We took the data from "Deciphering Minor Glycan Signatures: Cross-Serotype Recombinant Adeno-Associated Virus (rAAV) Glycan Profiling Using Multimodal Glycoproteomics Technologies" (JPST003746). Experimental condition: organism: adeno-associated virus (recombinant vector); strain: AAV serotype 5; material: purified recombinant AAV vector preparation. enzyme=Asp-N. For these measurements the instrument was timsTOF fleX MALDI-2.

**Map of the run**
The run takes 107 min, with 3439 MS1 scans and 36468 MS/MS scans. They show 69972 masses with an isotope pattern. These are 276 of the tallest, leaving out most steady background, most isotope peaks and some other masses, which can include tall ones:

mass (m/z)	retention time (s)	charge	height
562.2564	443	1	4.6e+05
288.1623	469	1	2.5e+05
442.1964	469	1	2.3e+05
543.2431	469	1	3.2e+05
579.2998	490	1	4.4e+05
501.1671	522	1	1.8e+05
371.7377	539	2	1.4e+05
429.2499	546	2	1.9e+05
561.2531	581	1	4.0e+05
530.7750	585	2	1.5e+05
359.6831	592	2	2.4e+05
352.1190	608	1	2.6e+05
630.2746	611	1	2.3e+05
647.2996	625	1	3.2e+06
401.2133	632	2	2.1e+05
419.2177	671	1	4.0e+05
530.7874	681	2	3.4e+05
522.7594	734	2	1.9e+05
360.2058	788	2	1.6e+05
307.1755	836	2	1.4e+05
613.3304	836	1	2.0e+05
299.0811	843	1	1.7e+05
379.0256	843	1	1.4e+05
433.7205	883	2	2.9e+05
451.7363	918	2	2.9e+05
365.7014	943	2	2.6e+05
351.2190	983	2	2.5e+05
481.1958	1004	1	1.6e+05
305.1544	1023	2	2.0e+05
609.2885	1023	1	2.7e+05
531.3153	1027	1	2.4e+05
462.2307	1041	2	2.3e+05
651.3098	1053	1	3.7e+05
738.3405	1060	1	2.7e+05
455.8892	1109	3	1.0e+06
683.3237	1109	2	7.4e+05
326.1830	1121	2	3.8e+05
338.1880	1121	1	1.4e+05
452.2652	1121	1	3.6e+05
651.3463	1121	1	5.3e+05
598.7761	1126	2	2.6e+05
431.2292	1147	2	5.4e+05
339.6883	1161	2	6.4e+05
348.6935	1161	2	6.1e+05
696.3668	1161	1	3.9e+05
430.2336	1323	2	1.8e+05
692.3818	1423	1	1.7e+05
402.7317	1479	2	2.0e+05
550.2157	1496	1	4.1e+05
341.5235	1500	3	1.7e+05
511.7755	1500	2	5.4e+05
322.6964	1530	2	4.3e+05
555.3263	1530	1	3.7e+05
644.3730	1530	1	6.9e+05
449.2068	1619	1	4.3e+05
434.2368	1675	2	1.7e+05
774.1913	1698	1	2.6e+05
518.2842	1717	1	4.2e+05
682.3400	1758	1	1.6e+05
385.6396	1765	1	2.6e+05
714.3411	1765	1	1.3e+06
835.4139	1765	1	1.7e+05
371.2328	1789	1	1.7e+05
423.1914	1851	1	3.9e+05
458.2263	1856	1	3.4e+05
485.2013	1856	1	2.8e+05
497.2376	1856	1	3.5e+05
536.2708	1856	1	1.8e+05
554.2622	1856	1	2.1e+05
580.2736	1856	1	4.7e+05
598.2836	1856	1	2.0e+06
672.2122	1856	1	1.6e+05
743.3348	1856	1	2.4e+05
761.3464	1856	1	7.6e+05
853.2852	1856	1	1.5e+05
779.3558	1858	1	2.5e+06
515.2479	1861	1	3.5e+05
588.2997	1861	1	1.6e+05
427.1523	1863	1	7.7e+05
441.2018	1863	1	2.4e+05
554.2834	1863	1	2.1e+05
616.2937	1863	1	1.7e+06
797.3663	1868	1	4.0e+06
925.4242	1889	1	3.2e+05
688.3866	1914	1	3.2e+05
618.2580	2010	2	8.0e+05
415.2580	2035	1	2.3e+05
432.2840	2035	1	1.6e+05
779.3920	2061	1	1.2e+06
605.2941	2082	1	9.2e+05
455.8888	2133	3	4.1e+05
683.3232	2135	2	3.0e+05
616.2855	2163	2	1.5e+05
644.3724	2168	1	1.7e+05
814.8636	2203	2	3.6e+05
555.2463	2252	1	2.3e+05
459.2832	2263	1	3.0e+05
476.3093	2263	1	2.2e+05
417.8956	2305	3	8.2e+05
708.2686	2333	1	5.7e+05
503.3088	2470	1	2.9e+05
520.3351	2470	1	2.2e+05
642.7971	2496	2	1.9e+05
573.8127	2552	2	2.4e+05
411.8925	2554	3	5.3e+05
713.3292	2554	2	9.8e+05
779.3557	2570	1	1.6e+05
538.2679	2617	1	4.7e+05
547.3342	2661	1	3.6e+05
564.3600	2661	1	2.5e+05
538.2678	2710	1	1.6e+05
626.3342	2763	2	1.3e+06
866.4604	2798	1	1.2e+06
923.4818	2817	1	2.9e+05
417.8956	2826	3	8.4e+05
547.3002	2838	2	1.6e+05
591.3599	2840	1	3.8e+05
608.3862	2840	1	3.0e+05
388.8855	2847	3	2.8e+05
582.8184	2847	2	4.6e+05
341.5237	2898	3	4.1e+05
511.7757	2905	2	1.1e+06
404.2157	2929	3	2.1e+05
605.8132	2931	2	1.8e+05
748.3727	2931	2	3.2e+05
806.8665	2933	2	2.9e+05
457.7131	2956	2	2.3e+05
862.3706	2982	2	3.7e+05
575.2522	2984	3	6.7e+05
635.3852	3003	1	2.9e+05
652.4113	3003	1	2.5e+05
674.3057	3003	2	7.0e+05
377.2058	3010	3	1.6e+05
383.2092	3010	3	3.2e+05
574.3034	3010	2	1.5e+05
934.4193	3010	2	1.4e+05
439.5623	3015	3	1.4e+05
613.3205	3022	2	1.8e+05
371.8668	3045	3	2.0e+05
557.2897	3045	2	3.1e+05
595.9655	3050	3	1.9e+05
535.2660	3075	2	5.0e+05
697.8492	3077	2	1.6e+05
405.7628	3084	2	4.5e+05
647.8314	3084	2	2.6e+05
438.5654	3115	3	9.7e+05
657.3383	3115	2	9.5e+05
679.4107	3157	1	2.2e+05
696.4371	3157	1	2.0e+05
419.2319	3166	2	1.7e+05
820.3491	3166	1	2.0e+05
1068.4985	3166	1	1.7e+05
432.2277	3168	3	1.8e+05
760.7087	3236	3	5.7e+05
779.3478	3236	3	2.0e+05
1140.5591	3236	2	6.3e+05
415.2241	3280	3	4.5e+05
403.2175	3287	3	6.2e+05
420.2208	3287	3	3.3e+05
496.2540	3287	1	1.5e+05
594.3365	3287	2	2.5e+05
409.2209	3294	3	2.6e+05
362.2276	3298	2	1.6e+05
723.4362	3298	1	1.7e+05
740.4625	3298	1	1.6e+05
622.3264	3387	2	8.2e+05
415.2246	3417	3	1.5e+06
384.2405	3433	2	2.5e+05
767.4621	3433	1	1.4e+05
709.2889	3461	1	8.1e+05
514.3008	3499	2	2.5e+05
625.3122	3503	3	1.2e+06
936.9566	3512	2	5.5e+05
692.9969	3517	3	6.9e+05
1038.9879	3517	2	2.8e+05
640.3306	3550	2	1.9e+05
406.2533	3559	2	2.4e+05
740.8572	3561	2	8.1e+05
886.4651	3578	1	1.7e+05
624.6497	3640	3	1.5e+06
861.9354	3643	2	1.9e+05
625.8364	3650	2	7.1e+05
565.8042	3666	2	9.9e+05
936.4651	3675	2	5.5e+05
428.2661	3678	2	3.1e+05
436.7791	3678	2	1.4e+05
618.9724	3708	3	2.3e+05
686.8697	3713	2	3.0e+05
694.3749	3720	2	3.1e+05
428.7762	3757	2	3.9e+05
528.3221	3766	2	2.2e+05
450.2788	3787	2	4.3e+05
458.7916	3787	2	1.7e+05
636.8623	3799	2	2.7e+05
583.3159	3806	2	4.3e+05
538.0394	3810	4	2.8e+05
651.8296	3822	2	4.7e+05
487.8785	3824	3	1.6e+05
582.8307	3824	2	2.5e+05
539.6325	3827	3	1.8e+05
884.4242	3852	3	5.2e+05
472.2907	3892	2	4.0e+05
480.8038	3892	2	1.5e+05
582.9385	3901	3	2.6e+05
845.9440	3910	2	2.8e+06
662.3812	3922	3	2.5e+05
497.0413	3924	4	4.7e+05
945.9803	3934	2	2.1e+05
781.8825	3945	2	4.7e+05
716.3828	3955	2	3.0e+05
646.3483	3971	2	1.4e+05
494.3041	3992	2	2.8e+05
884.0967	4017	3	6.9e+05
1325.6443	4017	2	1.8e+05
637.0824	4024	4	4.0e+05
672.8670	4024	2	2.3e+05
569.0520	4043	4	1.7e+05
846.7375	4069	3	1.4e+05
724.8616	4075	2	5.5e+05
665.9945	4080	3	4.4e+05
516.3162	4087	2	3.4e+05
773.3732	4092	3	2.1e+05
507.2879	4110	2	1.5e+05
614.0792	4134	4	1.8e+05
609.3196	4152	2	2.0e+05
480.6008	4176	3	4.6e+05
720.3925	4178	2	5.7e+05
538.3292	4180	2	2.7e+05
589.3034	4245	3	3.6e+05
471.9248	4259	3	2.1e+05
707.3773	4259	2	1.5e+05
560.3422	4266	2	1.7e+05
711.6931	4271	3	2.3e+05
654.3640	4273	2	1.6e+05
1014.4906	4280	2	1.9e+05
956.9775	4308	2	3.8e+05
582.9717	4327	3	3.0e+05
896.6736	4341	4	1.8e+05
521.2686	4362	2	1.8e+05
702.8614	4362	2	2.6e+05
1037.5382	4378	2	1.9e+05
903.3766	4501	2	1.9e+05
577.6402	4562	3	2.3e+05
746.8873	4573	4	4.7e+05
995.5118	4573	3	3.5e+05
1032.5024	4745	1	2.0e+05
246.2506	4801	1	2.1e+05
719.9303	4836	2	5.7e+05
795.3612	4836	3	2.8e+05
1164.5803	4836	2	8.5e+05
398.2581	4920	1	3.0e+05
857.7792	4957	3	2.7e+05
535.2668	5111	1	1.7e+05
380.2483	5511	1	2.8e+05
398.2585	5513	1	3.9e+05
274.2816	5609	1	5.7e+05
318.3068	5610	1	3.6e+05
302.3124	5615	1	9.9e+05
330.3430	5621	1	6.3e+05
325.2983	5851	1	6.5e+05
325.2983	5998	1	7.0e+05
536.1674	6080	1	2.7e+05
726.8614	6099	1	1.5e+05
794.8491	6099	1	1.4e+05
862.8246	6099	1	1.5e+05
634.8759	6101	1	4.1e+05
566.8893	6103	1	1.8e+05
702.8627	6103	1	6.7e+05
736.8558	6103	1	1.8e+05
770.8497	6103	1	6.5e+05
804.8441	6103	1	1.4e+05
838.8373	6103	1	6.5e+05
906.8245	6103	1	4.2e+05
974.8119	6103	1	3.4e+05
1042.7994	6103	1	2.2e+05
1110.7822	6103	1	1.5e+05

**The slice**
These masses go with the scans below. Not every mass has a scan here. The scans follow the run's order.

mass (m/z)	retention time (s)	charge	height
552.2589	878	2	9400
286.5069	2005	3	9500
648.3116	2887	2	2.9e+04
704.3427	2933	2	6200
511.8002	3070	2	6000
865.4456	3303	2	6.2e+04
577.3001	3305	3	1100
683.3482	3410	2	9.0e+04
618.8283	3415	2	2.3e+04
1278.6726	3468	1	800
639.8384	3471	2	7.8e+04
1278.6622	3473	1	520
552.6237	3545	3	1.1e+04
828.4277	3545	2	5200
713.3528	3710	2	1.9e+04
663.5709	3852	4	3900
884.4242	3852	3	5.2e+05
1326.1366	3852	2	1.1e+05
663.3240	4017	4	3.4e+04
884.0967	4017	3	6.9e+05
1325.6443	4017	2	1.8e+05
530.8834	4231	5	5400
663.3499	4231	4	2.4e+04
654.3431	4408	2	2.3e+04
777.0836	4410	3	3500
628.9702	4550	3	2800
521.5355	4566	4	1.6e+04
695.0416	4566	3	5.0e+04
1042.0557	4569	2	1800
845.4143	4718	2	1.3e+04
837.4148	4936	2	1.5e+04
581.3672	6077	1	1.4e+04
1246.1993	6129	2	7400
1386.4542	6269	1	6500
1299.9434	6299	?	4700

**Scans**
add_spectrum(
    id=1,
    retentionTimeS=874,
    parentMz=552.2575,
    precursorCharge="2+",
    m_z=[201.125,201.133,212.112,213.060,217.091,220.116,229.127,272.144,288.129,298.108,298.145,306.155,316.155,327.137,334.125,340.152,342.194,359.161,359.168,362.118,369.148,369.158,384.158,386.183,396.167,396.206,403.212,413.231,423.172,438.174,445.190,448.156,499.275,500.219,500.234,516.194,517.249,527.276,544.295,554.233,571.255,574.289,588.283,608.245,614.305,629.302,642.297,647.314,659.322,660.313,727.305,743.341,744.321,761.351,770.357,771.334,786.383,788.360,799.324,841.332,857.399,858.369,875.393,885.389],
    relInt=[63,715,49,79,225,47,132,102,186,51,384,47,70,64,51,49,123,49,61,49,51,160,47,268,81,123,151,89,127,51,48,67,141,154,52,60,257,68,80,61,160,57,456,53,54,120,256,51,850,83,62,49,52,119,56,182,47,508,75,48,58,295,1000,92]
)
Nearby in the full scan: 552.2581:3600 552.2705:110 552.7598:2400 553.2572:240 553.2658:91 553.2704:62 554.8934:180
Ions assigned: 403.212 = y(3) +RNN, 517.249 = y(4) +N, 588.283 = y(5) +A, 659.322 = y(6) +A, 788.360 = y(7) +E, 875.393 = y(8) +S, 316.155 = b(3) +DLS, 445.190 = b(4) +E, 857.399 = b(8), 386.183 = y(3)-NH3, 500.219 = y(4)-NH3, 571.255 = y(5)-NH3, 642.297 = y(6)-NH3, 770.357 = y(7)-H2O, 771.334 = y(7)-NH3, 858.369 = y(8)-NH3, 298.145 = b(3)-H2O, 201.125 = a(2)
Putative IDs:
#1 DLSEAANRNN - 99%

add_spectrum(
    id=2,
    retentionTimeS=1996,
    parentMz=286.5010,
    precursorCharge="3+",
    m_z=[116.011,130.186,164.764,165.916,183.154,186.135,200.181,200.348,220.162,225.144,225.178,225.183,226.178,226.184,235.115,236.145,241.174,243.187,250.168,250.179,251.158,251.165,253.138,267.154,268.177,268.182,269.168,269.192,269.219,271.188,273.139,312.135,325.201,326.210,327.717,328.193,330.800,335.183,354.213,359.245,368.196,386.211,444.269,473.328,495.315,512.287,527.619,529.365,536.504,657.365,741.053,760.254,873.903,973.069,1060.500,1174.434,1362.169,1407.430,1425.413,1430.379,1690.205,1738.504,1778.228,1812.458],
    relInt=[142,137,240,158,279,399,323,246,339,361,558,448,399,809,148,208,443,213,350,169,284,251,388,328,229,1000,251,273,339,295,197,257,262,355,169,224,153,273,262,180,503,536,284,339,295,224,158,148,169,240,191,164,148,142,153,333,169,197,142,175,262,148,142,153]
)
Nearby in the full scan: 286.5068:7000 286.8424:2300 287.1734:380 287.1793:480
Ions assigned: none made
Putative IDs: none found

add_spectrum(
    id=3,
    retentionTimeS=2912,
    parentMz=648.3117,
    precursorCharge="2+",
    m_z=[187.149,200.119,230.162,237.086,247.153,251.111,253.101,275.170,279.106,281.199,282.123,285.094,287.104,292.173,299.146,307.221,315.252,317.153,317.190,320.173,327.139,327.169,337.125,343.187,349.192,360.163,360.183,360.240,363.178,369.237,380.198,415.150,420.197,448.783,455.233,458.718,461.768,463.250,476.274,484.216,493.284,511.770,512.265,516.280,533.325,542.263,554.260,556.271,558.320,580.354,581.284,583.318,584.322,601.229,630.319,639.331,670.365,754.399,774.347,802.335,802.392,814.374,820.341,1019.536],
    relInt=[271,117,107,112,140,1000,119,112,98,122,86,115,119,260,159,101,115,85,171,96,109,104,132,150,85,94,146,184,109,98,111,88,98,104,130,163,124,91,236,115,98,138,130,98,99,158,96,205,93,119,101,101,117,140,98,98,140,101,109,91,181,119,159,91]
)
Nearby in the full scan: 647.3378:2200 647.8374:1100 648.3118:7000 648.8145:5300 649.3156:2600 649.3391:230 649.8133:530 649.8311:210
Ions assigned: 476.274 = y(4), 639.331 = y(5) +Y, 320.173 = y(5)²⁺, 802.392 = y(6) +Y, 820.341 = b(6), 802.335 = b(6)-H2O
Putative IDs:
#1 DYSKYYKTID - 90%

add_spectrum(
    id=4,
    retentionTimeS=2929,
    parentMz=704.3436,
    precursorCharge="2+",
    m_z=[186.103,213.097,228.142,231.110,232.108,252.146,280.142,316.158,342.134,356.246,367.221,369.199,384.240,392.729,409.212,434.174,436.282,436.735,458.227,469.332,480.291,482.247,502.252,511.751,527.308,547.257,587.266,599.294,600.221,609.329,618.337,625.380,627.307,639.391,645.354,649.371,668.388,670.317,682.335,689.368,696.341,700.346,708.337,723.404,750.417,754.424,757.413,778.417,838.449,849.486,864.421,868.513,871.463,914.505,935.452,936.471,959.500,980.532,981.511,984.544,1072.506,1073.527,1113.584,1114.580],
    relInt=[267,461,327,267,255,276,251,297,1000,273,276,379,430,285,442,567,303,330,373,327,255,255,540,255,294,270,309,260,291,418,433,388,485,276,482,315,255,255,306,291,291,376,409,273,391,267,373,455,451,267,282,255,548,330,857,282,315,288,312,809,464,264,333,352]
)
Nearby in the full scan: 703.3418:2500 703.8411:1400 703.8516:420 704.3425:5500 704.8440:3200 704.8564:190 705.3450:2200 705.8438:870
Ions assigned: none made
Putative IDs: no confident match

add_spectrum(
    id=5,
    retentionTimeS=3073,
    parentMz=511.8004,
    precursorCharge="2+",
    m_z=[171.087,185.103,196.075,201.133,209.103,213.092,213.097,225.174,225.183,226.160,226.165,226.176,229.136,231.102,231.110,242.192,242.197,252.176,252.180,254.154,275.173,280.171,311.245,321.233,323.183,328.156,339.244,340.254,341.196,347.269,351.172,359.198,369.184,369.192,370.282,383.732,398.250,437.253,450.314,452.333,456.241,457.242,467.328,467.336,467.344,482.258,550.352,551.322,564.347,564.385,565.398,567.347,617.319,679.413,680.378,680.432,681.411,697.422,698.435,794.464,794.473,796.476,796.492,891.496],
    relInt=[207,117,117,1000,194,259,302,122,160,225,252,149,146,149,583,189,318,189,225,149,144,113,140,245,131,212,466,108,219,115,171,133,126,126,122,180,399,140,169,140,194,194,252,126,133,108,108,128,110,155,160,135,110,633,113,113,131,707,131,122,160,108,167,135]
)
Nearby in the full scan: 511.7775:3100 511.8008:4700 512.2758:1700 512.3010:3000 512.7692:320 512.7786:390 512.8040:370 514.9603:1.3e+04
Ions assigned: 231.102 = y(2) +DP, 328.156 = y(3) +P, 456.241 = y(4) +K, 697.422 = y(6) +KL, 794.473 = y(7) +P, 567.347 = b(5), 551.322 = y(5)-H2O, 679.413 = y(6)-H2O, 275.173 = b(5)-H2O²⁺
Putative IDs:
#1 DLPKLKPDP - 95%

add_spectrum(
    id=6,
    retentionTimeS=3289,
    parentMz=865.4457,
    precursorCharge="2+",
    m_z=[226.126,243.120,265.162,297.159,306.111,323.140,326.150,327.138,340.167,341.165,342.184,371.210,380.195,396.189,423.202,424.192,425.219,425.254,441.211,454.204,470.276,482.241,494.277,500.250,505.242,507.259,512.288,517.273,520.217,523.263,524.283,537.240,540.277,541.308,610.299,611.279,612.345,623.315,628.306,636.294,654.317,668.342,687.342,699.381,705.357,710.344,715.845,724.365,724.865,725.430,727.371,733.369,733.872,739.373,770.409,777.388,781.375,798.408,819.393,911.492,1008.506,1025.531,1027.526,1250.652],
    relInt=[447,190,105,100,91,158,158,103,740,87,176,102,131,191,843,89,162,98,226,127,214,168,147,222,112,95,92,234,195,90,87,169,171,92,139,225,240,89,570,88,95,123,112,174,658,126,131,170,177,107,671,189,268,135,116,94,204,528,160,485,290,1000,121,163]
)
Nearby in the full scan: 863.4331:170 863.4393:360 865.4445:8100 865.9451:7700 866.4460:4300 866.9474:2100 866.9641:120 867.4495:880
Ions assigned: 705.357 = y(6), 819.393 = y(7) +N, 500.250 = b(5), 628.306 = b(6) +Q, 727.371 = b(7) +V, 798.408 = b(8) +A, 911.492 = b(9) +L, 1025.531 = b(10) +N, 1250.652 = b(12) +PQ, 733.369 = b(14)²⁺ +NT, 687.342 = y(6)-H2O, 482.241 = b(5)-H2O, 610.299 = b(6)-H2O, 611.279 = b(6)-NH3, 710.344 = b(7)-NH3, 781.375 = b(8)-NH3, 1008.506 = b(10)-NH3, 724.365 = b(14)-H2O²⁺, 724.865 = b(14)-NH3²⁺, 699.381 = a(7), 770.409 = a(8), 441.211 = PQNT internal, 454.204 = NPQN internal, 540.277 = PQNTV internal, 733.872 = b(14)²⁺ isotope
Putative IDs:
#1 DAAKNQVALNPQNTVF - 99%

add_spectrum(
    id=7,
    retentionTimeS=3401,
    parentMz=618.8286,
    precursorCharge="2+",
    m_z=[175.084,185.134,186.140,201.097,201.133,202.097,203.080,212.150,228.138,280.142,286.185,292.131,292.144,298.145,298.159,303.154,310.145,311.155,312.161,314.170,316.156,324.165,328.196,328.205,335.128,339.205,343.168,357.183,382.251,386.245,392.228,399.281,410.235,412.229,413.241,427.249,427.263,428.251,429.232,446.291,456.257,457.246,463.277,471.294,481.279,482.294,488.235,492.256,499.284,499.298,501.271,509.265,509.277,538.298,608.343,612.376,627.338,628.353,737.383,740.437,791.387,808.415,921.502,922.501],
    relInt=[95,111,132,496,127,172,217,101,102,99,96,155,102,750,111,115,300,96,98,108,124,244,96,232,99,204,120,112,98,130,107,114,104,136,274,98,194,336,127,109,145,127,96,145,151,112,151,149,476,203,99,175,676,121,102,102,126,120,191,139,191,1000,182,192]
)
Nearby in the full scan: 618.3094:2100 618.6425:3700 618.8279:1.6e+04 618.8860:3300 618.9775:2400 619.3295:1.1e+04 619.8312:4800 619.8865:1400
Ions assigned: 310.145 = y(2) +QY, 509.277 = y(4) +KA, 608.343 = y(5) +V, 737.383 = y(6) +E, 808.415 = y(7) +A, 921.502 = y(8) +I, 316.156 = b(3) +DSI, 429.232 = b(4) +I, 292.131 = y(2)-H2O, 791.387 = y(7)-NH3, 298.145 = b(3)-H2O, 314.170 = IAE internal, 328.196 = KAQ internal, 413.241 = IAEV internal, 428.251 = AEVK internal, 922.501 = y(8) isotope
Putative IDs:
#1 DSIIAEVKAQY - 99%

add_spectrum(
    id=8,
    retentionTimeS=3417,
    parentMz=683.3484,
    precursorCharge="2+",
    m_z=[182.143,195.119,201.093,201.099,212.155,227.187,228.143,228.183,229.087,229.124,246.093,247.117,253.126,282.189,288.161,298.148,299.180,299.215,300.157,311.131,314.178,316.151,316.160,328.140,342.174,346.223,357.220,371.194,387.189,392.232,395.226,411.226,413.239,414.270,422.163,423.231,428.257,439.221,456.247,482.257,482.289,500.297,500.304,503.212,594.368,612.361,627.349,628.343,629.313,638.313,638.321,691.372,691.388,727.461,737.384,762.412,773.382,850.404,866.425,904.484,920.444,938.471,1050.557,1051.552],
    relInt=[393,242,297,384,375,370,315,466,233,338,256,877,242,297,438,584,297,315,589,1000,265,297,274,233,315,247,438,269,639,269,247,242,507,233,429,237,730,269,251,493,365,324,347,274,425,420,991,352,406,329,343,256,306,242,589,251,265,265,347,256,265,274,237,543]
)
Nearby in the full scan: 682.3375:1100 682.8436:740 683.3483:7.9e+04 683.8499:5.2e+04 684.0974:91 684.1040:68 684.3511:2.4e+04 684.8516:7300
Against scan 7, this peptide measures about 129.04 Da heavier. Shared peaks include that scan's b(3). Shifted by that mass: scan 7's y(4) to 638.313 (y(5) here), y(5) to 737.384 (y(6) here), y(6) to 866.425 (y(7) here), y(8) to 1050.557 (y(9) here).
Ions assigned: 638.313 = y(5), 737.384 = y(6) +V, 866.425 = y(7) +E, 1050.557 = y(9) +IA, 316.151 = b(3) +DSI, 629.313 = b(6) +IAE, 920.444 = y(8)-NH3, 411.226 = b(4)-H2O, 482.257 = b(5)-H2O
Putative IDs:
#1 DSIIAEVKAQYE - 90%

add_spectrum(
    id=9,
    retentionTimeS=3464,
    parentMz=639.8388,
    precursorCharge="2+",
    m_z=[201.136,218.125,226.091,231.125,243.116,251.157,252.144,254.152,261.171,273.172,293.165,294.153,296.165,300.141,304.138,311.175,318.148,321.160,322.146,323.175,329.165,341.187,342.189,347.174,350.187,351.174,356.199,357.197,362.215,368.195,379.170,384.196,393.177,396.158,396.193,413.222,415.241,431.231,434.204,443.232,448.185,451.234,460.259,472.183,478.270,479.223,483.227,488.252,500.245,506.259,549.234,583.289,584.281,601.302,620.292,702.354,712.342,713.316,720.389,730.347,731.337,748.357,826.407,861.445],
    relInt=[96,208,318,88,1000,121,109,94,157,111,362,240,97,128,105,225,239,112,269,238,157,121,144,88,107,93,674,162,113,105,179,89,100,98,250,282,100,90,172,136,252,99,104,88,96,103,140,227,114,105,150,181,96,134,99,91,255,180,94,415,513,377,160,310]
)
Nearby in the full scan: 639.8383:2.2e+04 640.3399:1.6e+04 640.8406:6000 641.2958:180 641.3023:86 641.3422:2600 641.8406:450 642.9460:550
Ions assigned: 356.199 = b(3) +NQL, 413.222 = b(4) +G, 500.245 = b(5) +S, 601.302 = b(6) +T, 748.357 = b(7) +F, 861.445 = b(8) +I, 396.193 = b(4)-NH3, 483.227 = b(5)-NH3, 583.289 = b(6)-H2O, 584.281 = b(6)-NH3, 730.347 = b(7)-H2O, 731.337 = b(7)-NH3, 393.177 = GSTF internal
Putative IDs:
#1 NQLGSTFIVTAGA - 99%

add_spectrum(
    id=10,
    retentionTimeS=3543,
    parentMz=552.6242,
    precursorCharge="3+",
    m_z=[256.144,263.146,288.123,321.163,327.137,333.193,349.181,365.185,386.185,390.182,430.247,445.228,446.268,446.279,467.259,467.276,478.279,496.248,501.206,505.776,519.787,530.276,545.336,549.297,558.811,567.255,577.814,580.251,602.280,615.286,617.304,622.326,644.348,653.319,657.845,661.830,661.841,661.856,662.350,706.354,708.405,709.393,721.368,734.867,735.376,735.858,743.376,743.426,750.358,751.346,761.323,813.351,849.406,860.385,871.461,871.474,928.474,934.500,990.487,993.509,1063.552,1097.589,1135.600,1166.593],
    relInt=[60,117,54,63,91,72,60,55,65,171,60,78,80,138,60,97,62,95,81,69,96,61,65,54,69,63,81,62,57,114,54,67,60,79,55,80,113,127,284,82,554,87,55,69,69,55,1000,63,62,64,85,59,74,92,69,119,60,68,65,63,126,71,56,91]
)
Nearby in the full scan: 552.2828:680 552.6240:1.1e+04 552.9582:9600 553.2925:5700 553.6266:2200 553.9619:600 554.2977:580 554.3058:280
Ions assigned: 496.248 = y(4), 708.405 = y(6) +VL, 871.461 = y(7) +Y, 622.326 = y(10)²⁺ +ESR, 657.845 = y(11)²⁺ +A, 743.376 = y(13)²⁺ +GN, 505.776 = y(8)-NH3²⁺, 549.297 = y(9)-NH3²⁺, 706.354 = y(12)-NH3²⁺, 734.867 = y(13)-NH3²⁺
Putative IDs:
#1 AVGNAESRYVLTGRY - 90%

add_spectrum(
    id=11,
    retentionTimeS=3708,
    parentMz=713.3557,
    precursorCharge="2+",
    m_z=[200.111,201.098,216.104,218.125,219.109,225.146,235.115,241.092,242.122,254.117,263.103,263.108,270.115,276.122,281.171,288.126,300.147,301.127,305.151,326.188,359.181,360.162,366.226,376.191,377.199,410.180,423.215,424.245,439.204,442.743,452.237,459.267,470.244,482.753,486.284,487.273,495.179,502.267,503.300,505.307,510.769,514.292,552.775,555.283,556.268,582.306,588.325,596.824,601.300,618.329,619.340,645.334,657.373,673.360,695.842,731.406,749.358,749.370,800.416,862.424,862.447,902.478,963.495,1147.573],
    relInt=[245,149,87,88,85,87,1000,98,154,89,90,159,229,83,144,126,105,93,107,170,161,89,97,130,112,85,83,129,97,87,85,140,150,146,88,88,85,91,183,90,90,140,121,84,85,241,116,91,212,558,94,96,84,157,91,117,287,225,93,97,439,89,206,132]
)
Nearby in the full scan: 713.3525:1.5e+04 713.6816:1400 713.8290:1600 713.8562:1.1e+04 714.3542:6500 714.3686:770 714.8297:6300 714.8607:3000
Ions assigned: 305.151 = y(3) +SQA, 582.306 = y(11)²⁺, 263.103 = b(2) +DF, 376.191 = b(3) +I, 618.329 = b(5) +KN, 749.370 = b(6) +M, 862.447 = b(7) +I, 963.495 = b(8) +T, 510.769 = b(9)²⁺ +G, 288.126 = y(3)-NH3, 486.284 = b(4)-H2O, 601.300 = b(5)-NH3, 423.215 = b(7)-NH3²⁺, 552.775 = b(10)-NH3²⁺, 487.273 = IKNM internal, 503.300 = FIKN internal
Putative IDs:
#1 DFIKNMITGTSQA - 99%

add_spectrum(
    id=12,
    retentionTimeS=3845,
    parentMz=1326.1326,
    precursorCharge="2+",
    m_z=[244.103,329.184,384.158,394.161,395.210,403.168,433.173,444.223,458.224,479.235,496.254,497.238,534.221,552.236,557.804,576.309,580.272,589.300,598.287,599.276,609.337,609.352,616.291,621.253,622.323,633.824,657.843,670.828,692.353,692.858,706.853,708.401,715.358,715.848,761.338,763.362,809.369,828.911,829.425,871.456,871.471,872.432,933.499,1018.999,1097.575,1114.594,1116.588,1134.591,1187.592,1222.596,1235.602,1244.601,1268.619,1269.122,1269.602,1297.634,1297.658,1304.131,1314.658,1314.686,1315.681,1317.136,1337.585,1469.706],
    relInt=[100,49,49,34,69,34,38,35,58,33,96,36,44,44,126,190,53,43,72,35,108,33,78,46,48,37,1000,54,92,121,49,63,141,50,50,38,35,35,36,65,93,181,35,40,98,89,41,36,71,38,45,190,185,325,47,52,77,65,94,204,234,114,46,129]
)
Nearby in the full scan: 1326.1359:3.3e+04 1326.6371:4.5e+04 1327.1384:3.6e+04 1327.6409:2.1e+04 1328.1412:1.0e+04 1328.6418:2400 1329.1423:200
Against scan 10, the neutral mass is about 995.40 Da heavier. Shared peaks include scan 10's y(4), y(6) and y(7).
Ions assigned: 395.210 = y(3) +GRY, 496.254 = y(4) +T, 609.337 = y(5) +L, 708.401 = y(6) +V, 871.471 = y(7) +Y, 1114.594 = y(9) +SR, 1314.686 = y(11) +AE, 715.358 = y(12)²⁺ +N[Deamidated], 828.911 = y(15)²⁺ +AVG, 872.432 = y(16)²⁺ +S, 1268.619 = y(24)²⁺, 458.224 = b(5), 616.291 = b(7) +GT, 1337.585 = b(14), 1235.602 = b(24)²⁺, 1097.575 = y(9)-NH3, 1297.658 = y(11)-NH3, 706.853 = y(12)-NH3²⁺, 1469.706 = y(13)-NH3, 497.238 = b(6)-H2O, 598.287 = b(7)-H2O, 761.338 = b(8)-H2O, 1317.136 = precursor-H2O²⁺, 394.161 = TYE internal, 444.223 = AESR internal, 1269.122 = y(24)²⁺ isotope, 1315.681 = y(11) isotope
Putative IDs:
#1 DGALTGTYESAVGN[Deamidated]AESRYVLTGRY - 99%

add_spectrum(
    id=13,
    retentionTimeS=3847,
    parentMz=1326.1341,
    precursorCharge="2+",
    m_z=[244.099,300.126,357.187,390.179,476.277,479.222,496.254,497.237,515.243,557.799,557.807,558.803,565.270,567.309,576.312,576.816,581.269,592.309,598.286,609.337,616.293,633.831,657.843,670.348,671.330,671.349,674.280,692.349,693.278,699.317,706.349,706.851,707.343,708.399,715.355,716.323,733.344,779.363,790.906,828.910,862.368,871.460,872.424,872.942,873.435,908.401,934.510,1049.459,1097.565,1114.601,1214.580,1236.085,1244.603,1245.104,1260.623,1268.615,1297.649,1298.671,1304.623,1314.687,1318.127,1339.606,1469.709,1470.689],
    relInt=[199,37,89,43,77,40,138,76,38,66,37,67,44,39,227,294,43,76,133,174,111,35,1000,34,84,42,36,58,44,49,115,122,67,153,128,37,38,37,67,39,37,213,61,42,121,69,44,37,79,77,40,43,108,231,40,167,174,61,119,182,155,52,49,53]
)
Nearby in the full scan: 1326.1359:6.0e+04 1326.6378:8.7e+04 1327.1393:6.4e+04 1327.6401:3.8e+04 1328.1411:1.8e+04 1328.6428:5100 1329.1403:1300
The same precursor as scan 12 and at about the same time. Shared peaks include scan 12's y(6), y(7), y(9), y(11), y(12)²⁺, y(15)²⁺, y(16)²⁺ and y(24)²⁺.
Ions assigned: 496.254 = y(4), 609.337 = y(5) +L, 708.399 = y(6) +V, 871.460 = y(7) +Y, 1114.601 = y(9) +SR, 1314.687 = y(11) +AE, 715.355 = y(12)²⁺ +N[Deamidated], 828.910 = y(15)²⁺ +AVG, 872.424 = y(16)²⁺ +S, 1268.615 = y(24)²⁺, 515.243 = b(6), 616.293 = b(7) +T, 779.363 = b(8) +Y, 908.401 = b(9) +E, 479.222 = y(4)-NH3, 592.309 = y(5)-NH3, 1097.565 = y(9)-NH3, 1297.649 = y(11)-NH3, 706.349 = y(12)-H2O²⁺, 706.851 = y(12)-NH3²⁺, 1469.709 = y(13)-NH3, 497.237 = b(6)-H2O, 598.286 = b(7)-H2O
Putative IDs:
#1 DGALTGTYESAVGN[Deamidated]AESRYVLTGRY - 99%

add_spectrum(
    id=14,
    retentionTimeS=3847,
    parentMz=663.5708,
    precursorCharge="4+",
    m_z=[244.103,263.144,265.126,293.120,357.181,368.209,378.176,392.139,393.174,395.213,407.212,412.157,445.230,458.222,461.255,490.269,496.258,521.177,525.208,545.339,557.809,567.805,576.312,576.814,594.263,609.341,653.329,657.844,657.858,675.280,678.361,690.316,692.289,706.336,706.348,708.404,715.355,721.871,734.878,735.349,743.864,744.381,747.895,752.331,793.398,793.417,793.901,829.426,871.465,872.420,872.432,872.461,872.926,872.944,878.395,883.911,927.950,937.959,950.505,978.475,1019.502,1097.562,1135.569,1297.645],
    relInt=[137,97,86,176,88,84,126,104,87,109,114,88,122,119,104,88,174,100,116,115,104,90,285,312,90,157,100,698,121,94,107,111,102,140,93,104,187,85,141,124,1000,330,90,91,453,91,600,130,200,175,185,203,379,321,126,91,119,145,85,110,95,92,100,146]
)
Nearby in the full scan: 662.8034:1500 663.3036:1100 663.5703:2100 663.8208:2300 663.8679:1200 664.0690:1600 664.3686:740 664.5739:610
Same neutral mass as scan 13, at another charge and at about the same time. Recurring here: that scan's y(4), y(5), y(6), y(7), y(12)²⁺ and y(16)²⁺.
Ions assigned: 496.258 = y(4), 609.341 = y(5) +L, 708.404 = y(6) +V, 871.465 = y(7) +Y, 557.809 = y(9)²⁺ +SR, 657.844 = y(11)²⁺ +AE, 715.355 = y(12)²⁺ +N[Deamidated], 743.864 = y(13)²⁺ +G, 793.398 = y(14)²⁺ +V, 872.432 = y(16)²⁺ +SA, 357.181 = b(4), 458.222 = b(5) +T, 378.176 = y(3)-NH3, 1097.562 = y(9)-NH3, 1297.645 = y(11)-NH3, 706.348 = y(12)-H2O²⁺, 735.349 = y(13)-NH3²⁺, 927.950 = y(17)-H2O²⁺, 793.901 = y(14)²⁺ isotope, 872.461 = y(7) isotope, 872.926 = y(16)²⁺ isotope
Putative IDs:
#1 DGALTGTYESAVGN[Deamidated]AESRYVLTGRY - 99%

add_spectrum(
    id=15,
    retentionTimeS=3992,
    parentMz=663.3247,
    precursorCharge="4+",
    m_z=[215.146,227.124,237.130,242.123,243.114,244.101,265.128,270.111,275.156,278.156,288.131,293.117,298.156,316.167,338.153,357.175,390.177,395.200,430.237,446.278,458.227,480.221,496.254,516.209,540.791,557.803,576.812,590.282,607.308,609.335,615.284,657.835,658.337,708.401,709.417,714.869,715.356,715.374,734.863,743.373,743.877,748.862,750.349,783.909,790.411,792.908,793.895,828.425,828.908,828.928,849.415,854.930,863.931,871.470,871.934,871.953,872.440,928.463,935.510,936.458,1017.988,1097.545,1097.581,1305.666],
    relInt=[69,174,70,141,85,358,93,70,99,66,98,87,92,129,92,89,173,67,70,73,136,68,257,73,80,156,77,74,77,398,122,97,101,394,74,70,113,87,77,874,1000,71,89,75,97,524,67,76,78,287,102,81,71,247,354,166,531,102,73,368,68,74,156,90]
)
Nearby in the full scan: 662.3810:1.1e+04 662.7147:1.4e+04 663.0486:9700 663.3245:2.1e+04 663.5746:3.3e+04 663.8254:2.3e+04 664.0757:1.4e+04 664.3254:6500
Relative to scan 12, this peptide measures about 0.98 Da lighter. The peaks in common include that scan's b(5), y(3), y(4), y(5), y(6) and y(7). Moved by the same mass, divided by the ion's charge: scan 12's y(12)²⁺ to 714.869, y(15)²⁺ to 828.425, y(16)²⁺ to 871.953.
Ions assigned: 395.200 = y(3) +GRY, 496.254 = y(4) +T, 609.335 = y(5) +L, 708.401 = y(6) +V, 871.470 = y(7) +Y, 557.803 = y(9)²⁺ +SR, 657.835 = y(11)²⁺ +AE, 714.869 = y(12)²⁺ +N, 743.373 = y(13)²⁺ +G, 792.908 = y(14)²⁺ +V, 828.425 = y(15)²⁺ +A, 871.953 = y(16)²⁺ +S, 936.458 = y(17)²⁺ +E, 1017.988 = y(18)²⁺ +Y, 357.175 = b(4), 458.227 = b(5) +T, 1097.581 = y(9)-NH3, 734.863 = y(13)-NH3²⁺, 783.909 = y(14)-H2O²⁺, 658.337 = y(11)²⁺ isotope, 715.374 = y(12)²⁺ isotope, 743.877 = y(13)²⁺ isotope
Putative IDs:
#1 DGALTGTYESAVGNAESRYVLTGRY - 99%

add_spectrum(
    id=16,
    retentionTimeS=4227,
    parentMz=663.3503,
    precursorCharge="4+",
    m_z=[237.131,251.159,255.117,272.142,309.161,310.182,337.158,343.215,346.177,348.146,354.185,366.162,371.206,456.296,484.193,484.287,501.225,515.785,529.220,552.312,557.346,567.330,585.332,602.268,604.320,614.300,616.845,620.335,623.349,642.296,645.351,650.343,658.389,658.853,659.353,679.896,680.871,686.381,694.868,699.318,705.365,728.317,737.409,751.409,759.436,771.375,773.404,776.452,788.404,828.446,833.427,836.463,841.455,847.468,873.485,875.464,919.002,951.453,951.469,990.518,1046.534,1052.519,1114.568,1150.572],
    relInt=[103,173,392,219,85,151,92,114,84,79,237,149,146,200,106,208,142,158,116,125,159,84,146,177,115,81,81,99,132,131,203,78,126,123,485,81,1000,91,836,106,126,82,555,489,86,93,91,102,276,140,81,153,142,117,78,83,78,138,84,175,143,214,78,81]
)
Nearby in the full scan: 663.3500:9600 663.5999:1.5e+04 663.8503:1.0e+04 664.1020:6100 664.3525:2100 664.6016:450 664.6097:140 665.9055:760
Ions assigned: 310.182 = y(2) +YK, 788.404 = y(6), 951.469 = y(7) +Y, 1052.519 = y(8) +T, 371.206 = b(3) +DRV, 484.287 = b(4) +I, 585.332 = b(5) +T, 686.381 = b(6) +T, 773.404 = b(7) +S, 515.785 = b(9)²⁺ +TR, 659.353 = b(11)²⁺ +TW, 694.868 = b(12)²⁺ +A, 751.409 = b(13)²⁺ +L, 1114.568 = b(19)²⁺, 771.375 = y(6)-NH3, 567.330 = b(5)-H2O, 650.343 = b(11)-H2O²⁺, 841.455 = b(15)-H2O²⁺, 343.215 = a(3), 456.296 = a(4), 658.389 = a(6), 658.853 = precursor-H2O⁴⁺
Putative IDs:
#1 DRVITTSTRTWALPTYNNHLYK - 99%

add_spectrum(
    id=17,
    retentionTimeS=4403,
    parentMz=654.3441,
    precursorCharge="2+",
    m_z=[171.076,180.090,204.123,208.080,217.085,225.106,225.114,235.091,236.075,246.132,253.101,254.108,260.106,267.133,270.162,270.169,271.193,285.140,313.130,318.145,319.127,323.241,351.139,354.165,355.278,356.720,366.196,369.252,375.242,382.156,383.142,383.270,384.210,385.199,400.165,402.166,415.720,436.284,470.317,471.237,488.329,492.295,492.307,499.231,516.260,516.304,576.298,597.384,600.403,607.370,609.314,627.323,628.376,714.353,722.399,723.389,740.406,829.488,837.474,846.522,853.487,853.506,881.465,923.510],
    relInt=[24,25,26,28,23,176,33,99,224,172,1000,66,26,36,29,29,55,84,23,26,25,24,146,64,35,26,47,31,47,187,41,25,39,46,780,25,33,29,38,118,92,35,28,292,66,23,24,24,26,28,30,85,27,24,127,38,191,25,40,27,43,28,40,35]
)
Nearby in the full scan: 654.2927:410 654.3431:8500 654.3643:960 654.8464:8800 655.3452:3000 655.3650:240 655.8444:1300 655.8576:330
Ions assigned: 400.165 = b(3) +DHF, 499.231 = b(4) +V, 627.323 = b(5) +K, 740.406 = b(6) +L, 853.487 = b(7) +I, 382.156 = b(3)-H2O, 609.314 = b(5)-H2O, 722.399 = b(6)-H2O, 723.389 = b(6)-NH3, 923.510 = b(8)-NH3, 471.237 = a(4)
Putative IDs:
#1 DHFVKLISWY - 85%

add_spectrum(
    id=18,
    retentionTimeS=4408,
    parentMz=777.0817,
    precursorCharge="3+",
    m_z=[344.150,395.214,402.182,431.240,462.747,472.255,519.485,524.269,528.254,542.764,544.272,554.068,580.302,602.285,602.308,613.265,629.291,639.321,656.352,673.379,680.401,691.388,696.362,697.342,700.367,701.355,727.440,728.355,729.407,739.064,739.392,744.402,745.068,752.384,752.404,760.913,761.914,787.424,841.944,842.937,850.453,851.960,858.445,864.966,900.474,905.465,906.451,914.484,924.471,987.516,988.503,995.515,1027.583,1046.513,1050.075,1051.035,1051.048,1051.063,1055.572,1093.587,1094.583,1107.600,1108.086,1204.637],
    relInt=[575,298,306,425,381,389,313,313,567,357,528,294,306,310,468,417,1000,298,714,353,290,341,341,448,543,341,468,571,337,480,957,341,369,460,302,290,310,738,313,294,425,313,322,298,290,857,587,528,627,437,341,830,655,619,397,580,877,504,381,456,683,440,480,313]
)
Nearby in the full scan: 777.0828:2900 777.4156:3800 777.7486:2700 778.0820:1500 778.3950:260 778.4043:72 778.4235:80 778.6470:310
Ions assigned: 344.150 = b(3) +DEV, 629.291 = b(5) +ER, 728.355 = b(6) +V, 1055.572 = b(9) +ITI, 905.465 = b(15)²⁺, 1051.048 = b(17)²⁺ +YK, 1107.600 = b(18)²⁺ +I, 924.471 = b(8)-H2O, 462.747 = b(8)-H2O²⁺, 700.367 = a(6), 1027.583 = a(9)
Putative IDs:
#1 DEVERVITIMQNPRQYKIP - 90%

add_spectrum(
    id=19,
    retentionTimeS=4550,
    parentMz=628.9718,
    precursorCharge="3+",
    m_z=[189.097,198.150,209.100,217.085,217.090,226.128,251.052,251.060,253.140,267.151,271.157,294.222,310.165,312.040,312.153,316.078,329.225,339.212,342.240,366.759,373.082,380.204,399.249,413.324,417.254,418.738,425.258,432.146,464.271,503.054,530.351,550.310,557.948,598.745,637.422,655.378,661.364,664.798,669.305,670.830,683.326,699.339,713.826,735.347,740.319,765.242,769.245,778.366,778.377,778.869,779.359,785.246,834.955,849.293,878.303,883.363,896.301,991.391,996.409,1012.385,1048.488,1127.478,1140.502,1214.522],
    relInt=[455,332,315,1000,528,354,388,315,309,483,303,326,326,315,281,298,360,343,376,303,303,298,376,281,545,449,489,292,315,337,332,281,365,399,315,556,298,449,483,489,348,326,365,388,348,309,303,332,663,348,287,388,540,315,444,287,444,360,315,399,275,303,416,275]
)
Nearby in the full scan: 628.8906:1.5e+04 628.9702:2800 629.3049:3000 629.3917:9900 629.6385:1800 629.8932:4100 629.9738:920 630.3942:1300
Ions assigned: 342.240 = y(3) +PLL, 883.363 = y(7), 1012.385 = y(8) +E, 1140.502 = y(9) +K, 778.366 = y(13)²⁺, 217.085 = b(2) +DT, 312.153 = b(3)-H2O, 778.869 = y(13)²⁺ isotope
Putative IDs:
#1 DTISSKLKEC[+45.9877]C[+45.9877]DKPLL - 85%

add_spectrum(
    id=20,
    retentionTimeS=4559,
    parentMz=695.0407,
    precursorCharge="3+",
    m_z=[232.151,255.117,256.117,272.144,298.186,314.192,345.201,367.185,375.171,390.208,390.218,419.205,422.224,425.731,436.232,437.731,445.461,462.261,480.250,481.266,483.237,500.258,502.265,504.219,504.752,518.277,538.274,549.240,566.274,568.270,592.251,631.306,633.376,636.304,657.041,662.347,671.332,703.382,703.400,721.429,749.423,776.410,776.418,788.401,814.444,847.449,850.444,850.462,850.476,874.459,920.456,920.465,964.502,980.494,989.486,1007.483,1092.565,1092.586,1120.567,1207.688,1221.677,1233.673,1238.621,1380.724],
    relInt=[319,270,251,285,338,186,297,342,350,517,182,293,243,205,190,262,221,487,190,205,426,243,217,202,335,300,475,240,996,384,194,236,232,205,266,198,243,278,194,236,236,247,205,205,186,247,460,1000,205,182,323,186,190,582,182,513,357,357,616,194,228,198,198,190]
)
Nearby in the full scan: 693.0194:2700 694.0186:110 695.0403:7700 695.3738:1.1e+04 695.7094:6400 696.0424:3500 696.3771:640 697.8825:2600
Ions assigned: 390.208 = y(4), 518.277 = y(5) +Q, 703.382 = y(7) +GK, 850.444 = y(8) +F, 425.731 = y(8)²⁺, 419.205 = b(3) +DRF, 566.274 = b(4) +F, 776.410 = b(6) +PL, 920.465 = b(8) +SG, 1007.483 = b(9) +S, 1120.567 = b(10) +L, 1233.673 = b(11) +I, 1380.724 = b(12) +F, 847.449 = b(15)²⁺ +GKQ, 500.258 = y(5)-H2O, 549.240 = b(4)-NH3, 989.486 = b(9)-H2O, 538.274 = a(4), 1092.586 = a(10)
Putative IDs:
#1 DRFFPLSGSLIFGKQGTGR - 99%

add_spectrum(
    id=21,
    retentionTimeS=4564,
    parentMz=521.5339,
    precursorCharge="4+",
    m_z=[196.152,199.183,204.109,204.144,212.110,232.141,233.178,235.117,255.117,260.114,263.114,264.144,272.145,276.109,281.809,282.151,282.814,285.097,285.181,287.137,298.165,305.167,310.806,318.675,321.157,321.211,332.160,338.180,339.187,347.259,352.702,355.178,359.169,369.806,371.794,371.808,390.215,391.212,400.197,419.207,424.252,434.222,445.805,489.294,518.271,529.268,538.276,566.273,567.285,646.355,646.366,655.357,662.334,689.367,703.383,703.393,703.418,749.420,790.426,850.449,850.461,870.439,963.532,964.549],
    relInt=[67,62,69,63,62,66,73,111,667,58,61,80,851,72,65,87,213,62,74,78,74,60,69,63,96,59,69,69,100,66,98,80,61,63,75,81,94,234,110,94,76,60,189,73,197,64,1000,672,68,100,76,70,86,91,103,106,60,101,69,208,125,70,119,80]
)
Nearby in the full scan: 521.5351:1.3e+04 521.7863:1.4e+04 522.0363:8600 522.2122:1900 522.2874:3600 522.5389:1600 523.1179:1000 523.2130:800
The same neutral mass as scan 20, in a different charge state and at about the same time. The peaks in common include that scan's b(3), b(4), y(4), y(5), y(7) and y(8).
Ions assigned: 232.141 = y(2) +GR, 390.215 = y(4) +GT, 518.271 = y(5) +Q, 646.366 = y(6) +K, 703.383 = y(7) +G, 850.449 = y(8) +F, 963.532 = y(9) +I, 419.207 = b(3) +DRF, 566.273 = b(4) +F, 332.160 = b(5)²⁺ +P, 391.212 = a(3), 538.276 = a(4), 287.137 = QGT internal
Putative IDs:
#1 DRFFPLSGSLIFGKQGTGR - 99%

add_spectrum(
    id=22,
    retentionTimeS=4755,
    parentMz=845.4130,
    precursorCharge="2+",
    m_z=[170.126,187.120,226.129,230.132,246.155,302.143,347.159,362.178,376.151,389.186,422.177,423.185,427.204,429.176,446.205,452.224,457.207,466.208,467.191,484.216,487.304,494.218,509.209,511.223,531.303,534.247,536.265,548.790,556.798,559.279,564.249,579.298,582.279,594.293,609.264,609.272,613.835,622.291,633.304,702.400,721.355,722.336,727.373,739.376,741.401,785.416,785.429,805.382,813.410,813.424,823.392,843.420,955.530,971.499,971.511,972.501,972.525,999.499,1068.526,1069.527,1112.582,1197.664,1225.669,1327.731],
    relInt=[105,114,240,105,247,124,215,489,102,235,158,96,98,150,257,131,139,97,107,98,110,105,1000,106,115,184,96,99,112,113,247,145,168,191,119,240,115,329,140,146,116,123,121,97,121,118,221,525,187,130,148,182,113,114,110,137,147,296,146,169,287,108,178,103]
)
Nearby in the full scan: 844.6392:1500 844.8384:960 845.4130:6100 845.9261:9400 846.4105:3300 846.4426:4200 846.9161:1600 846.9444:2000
Ions assigned: 843.420 = y(7), 971.499 = y(8) +Q, 1068.526 = y(9) +P, 362.178 = b(3) +DVF, 509.209 = b(4) +M[Oxidation], 622.291 = b(5) +I, 389.186 = PQY internal, 446.205 = PQYG internal, 609.272 = PQYGY internal, 972.501 = y(8) isotope, 1069.527 = y(9) isotope
Putative IDs:
#1 DVFM[Oxidation]IPQYGYLTLN - 90%

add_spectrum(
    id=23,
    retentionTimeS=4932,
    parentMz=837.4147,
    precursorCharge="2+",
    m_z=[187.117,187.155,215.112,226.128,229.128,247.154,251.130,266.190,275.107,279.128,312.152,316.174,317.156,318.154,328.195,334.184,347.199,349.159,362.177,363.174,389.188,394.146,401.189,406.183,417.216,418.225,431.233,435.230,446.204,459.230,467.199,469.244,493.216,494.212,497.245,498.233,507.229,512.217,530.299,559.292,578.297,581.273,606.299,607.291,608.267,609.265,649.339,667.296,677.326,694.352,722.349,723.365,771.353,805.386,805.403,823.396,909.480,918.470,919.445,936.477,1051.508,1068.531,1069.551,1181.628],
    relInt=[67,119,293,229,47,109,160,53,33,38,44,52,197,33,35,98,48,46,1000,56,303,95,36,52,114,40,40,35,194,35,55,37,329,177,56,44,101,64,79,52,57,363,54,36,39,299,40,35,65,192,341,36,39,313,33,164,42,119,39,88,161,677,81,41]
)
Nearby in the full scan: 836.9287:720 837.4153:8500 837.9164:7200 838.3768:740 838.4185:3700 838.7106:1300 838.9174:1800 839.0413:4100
Against scan 22, the neutral mass is about 16.00 Da lighter. The peaks in common include that scan's b(3) and y(9). Moved by the same mass: scan 22's b(4) to 493.216, b(5) to 606.299.
Ions assigned: 347.199 = y(3) +TLN, 1068.531 = y(9), 1181.628 = y(10) +I, 362.177 = b(3) +DVF, 493.216 = b(4) +M, 606.299 = b(5) +I, 1051.508 = b(9), 334.184 = a(3), 389.188 = PQY internal, 435.230 = GYLT internal, 446.204 = PQYG internal, 497.245 = YGYL internal, 512.217 = QYGY internal
Putative IDs:
#1 DVFMIPQYGYLTLN - 90%

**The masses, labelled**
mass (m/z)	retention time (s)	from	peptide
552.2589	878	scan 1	DLSEAANRNN
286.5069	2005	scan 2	unassigned
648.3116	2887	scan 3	DYSKYYKTID
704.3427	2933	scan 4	unassigned
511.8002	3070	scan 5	DLPKLKPDP
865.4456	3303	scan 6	DAAKNQVALNPQNTVF
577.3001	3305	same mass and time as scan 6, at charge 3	DAAKNQVALNPQNTVF
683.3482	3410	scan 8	DSIIAEVKAQYE
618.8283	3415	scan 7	DSIIAEVKAQY
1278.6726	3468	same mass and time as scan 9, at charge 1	NQLGSTFIVTAGA
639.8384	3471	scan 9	NQLGSTFIVTAGA
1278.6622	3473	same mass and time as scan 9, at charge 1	NQLGSTFIVTAGA
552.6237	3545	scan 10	AVGNAESRYVLTGRY
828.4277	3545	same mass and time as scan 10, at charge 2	AVGNAESRYVLTGRY
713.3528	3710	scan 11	DFIKNMITGTSQA
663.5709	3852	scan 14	DGALTGTYESAVGN[Deamidated]AESRYVLTGRY
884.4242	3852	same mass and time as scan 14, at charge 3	DGALTGTYESAVGN[Deamidated]AESRYVLTGRY
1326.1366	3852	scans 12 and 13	DGALTGTYESAVGN[Deamidated]AESRYVLTGRY
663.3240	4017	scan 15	DGALTGTYESAVGNAESRYVLTGRY
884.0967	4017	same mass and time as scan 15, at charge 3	DGALTGTYESAVGNAESRYVLTGRY
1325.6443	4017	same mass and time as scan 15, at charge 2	DGALTGTYESAVGNAESRYVLTGRY
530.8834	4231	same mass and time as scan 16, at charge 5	DRVITTSTRTWALPTYNNHLYK
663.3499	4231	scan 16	DRVITTSTRTWALPTYNNHLYK
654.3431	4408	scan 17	DHFVKLISWY
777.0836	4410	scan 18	DEVERVITIMQNPRQYKIP
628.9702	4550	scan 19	DTISSKLKEC[+45.9877]C[+45.9877]DKPLL
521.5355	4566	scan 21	DRFFPLSGSLIFGKQGTGR
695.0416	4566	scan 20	DRFFPLSGSLIFGKQGTGR
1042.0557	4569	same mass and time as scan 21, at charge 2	DRFFPLSGSLIFGKQGTGR
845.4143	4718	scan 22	DVFM[Oxidation]IPQYGYLTLN
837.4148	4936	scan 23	DVFMIPQYGYLTLN
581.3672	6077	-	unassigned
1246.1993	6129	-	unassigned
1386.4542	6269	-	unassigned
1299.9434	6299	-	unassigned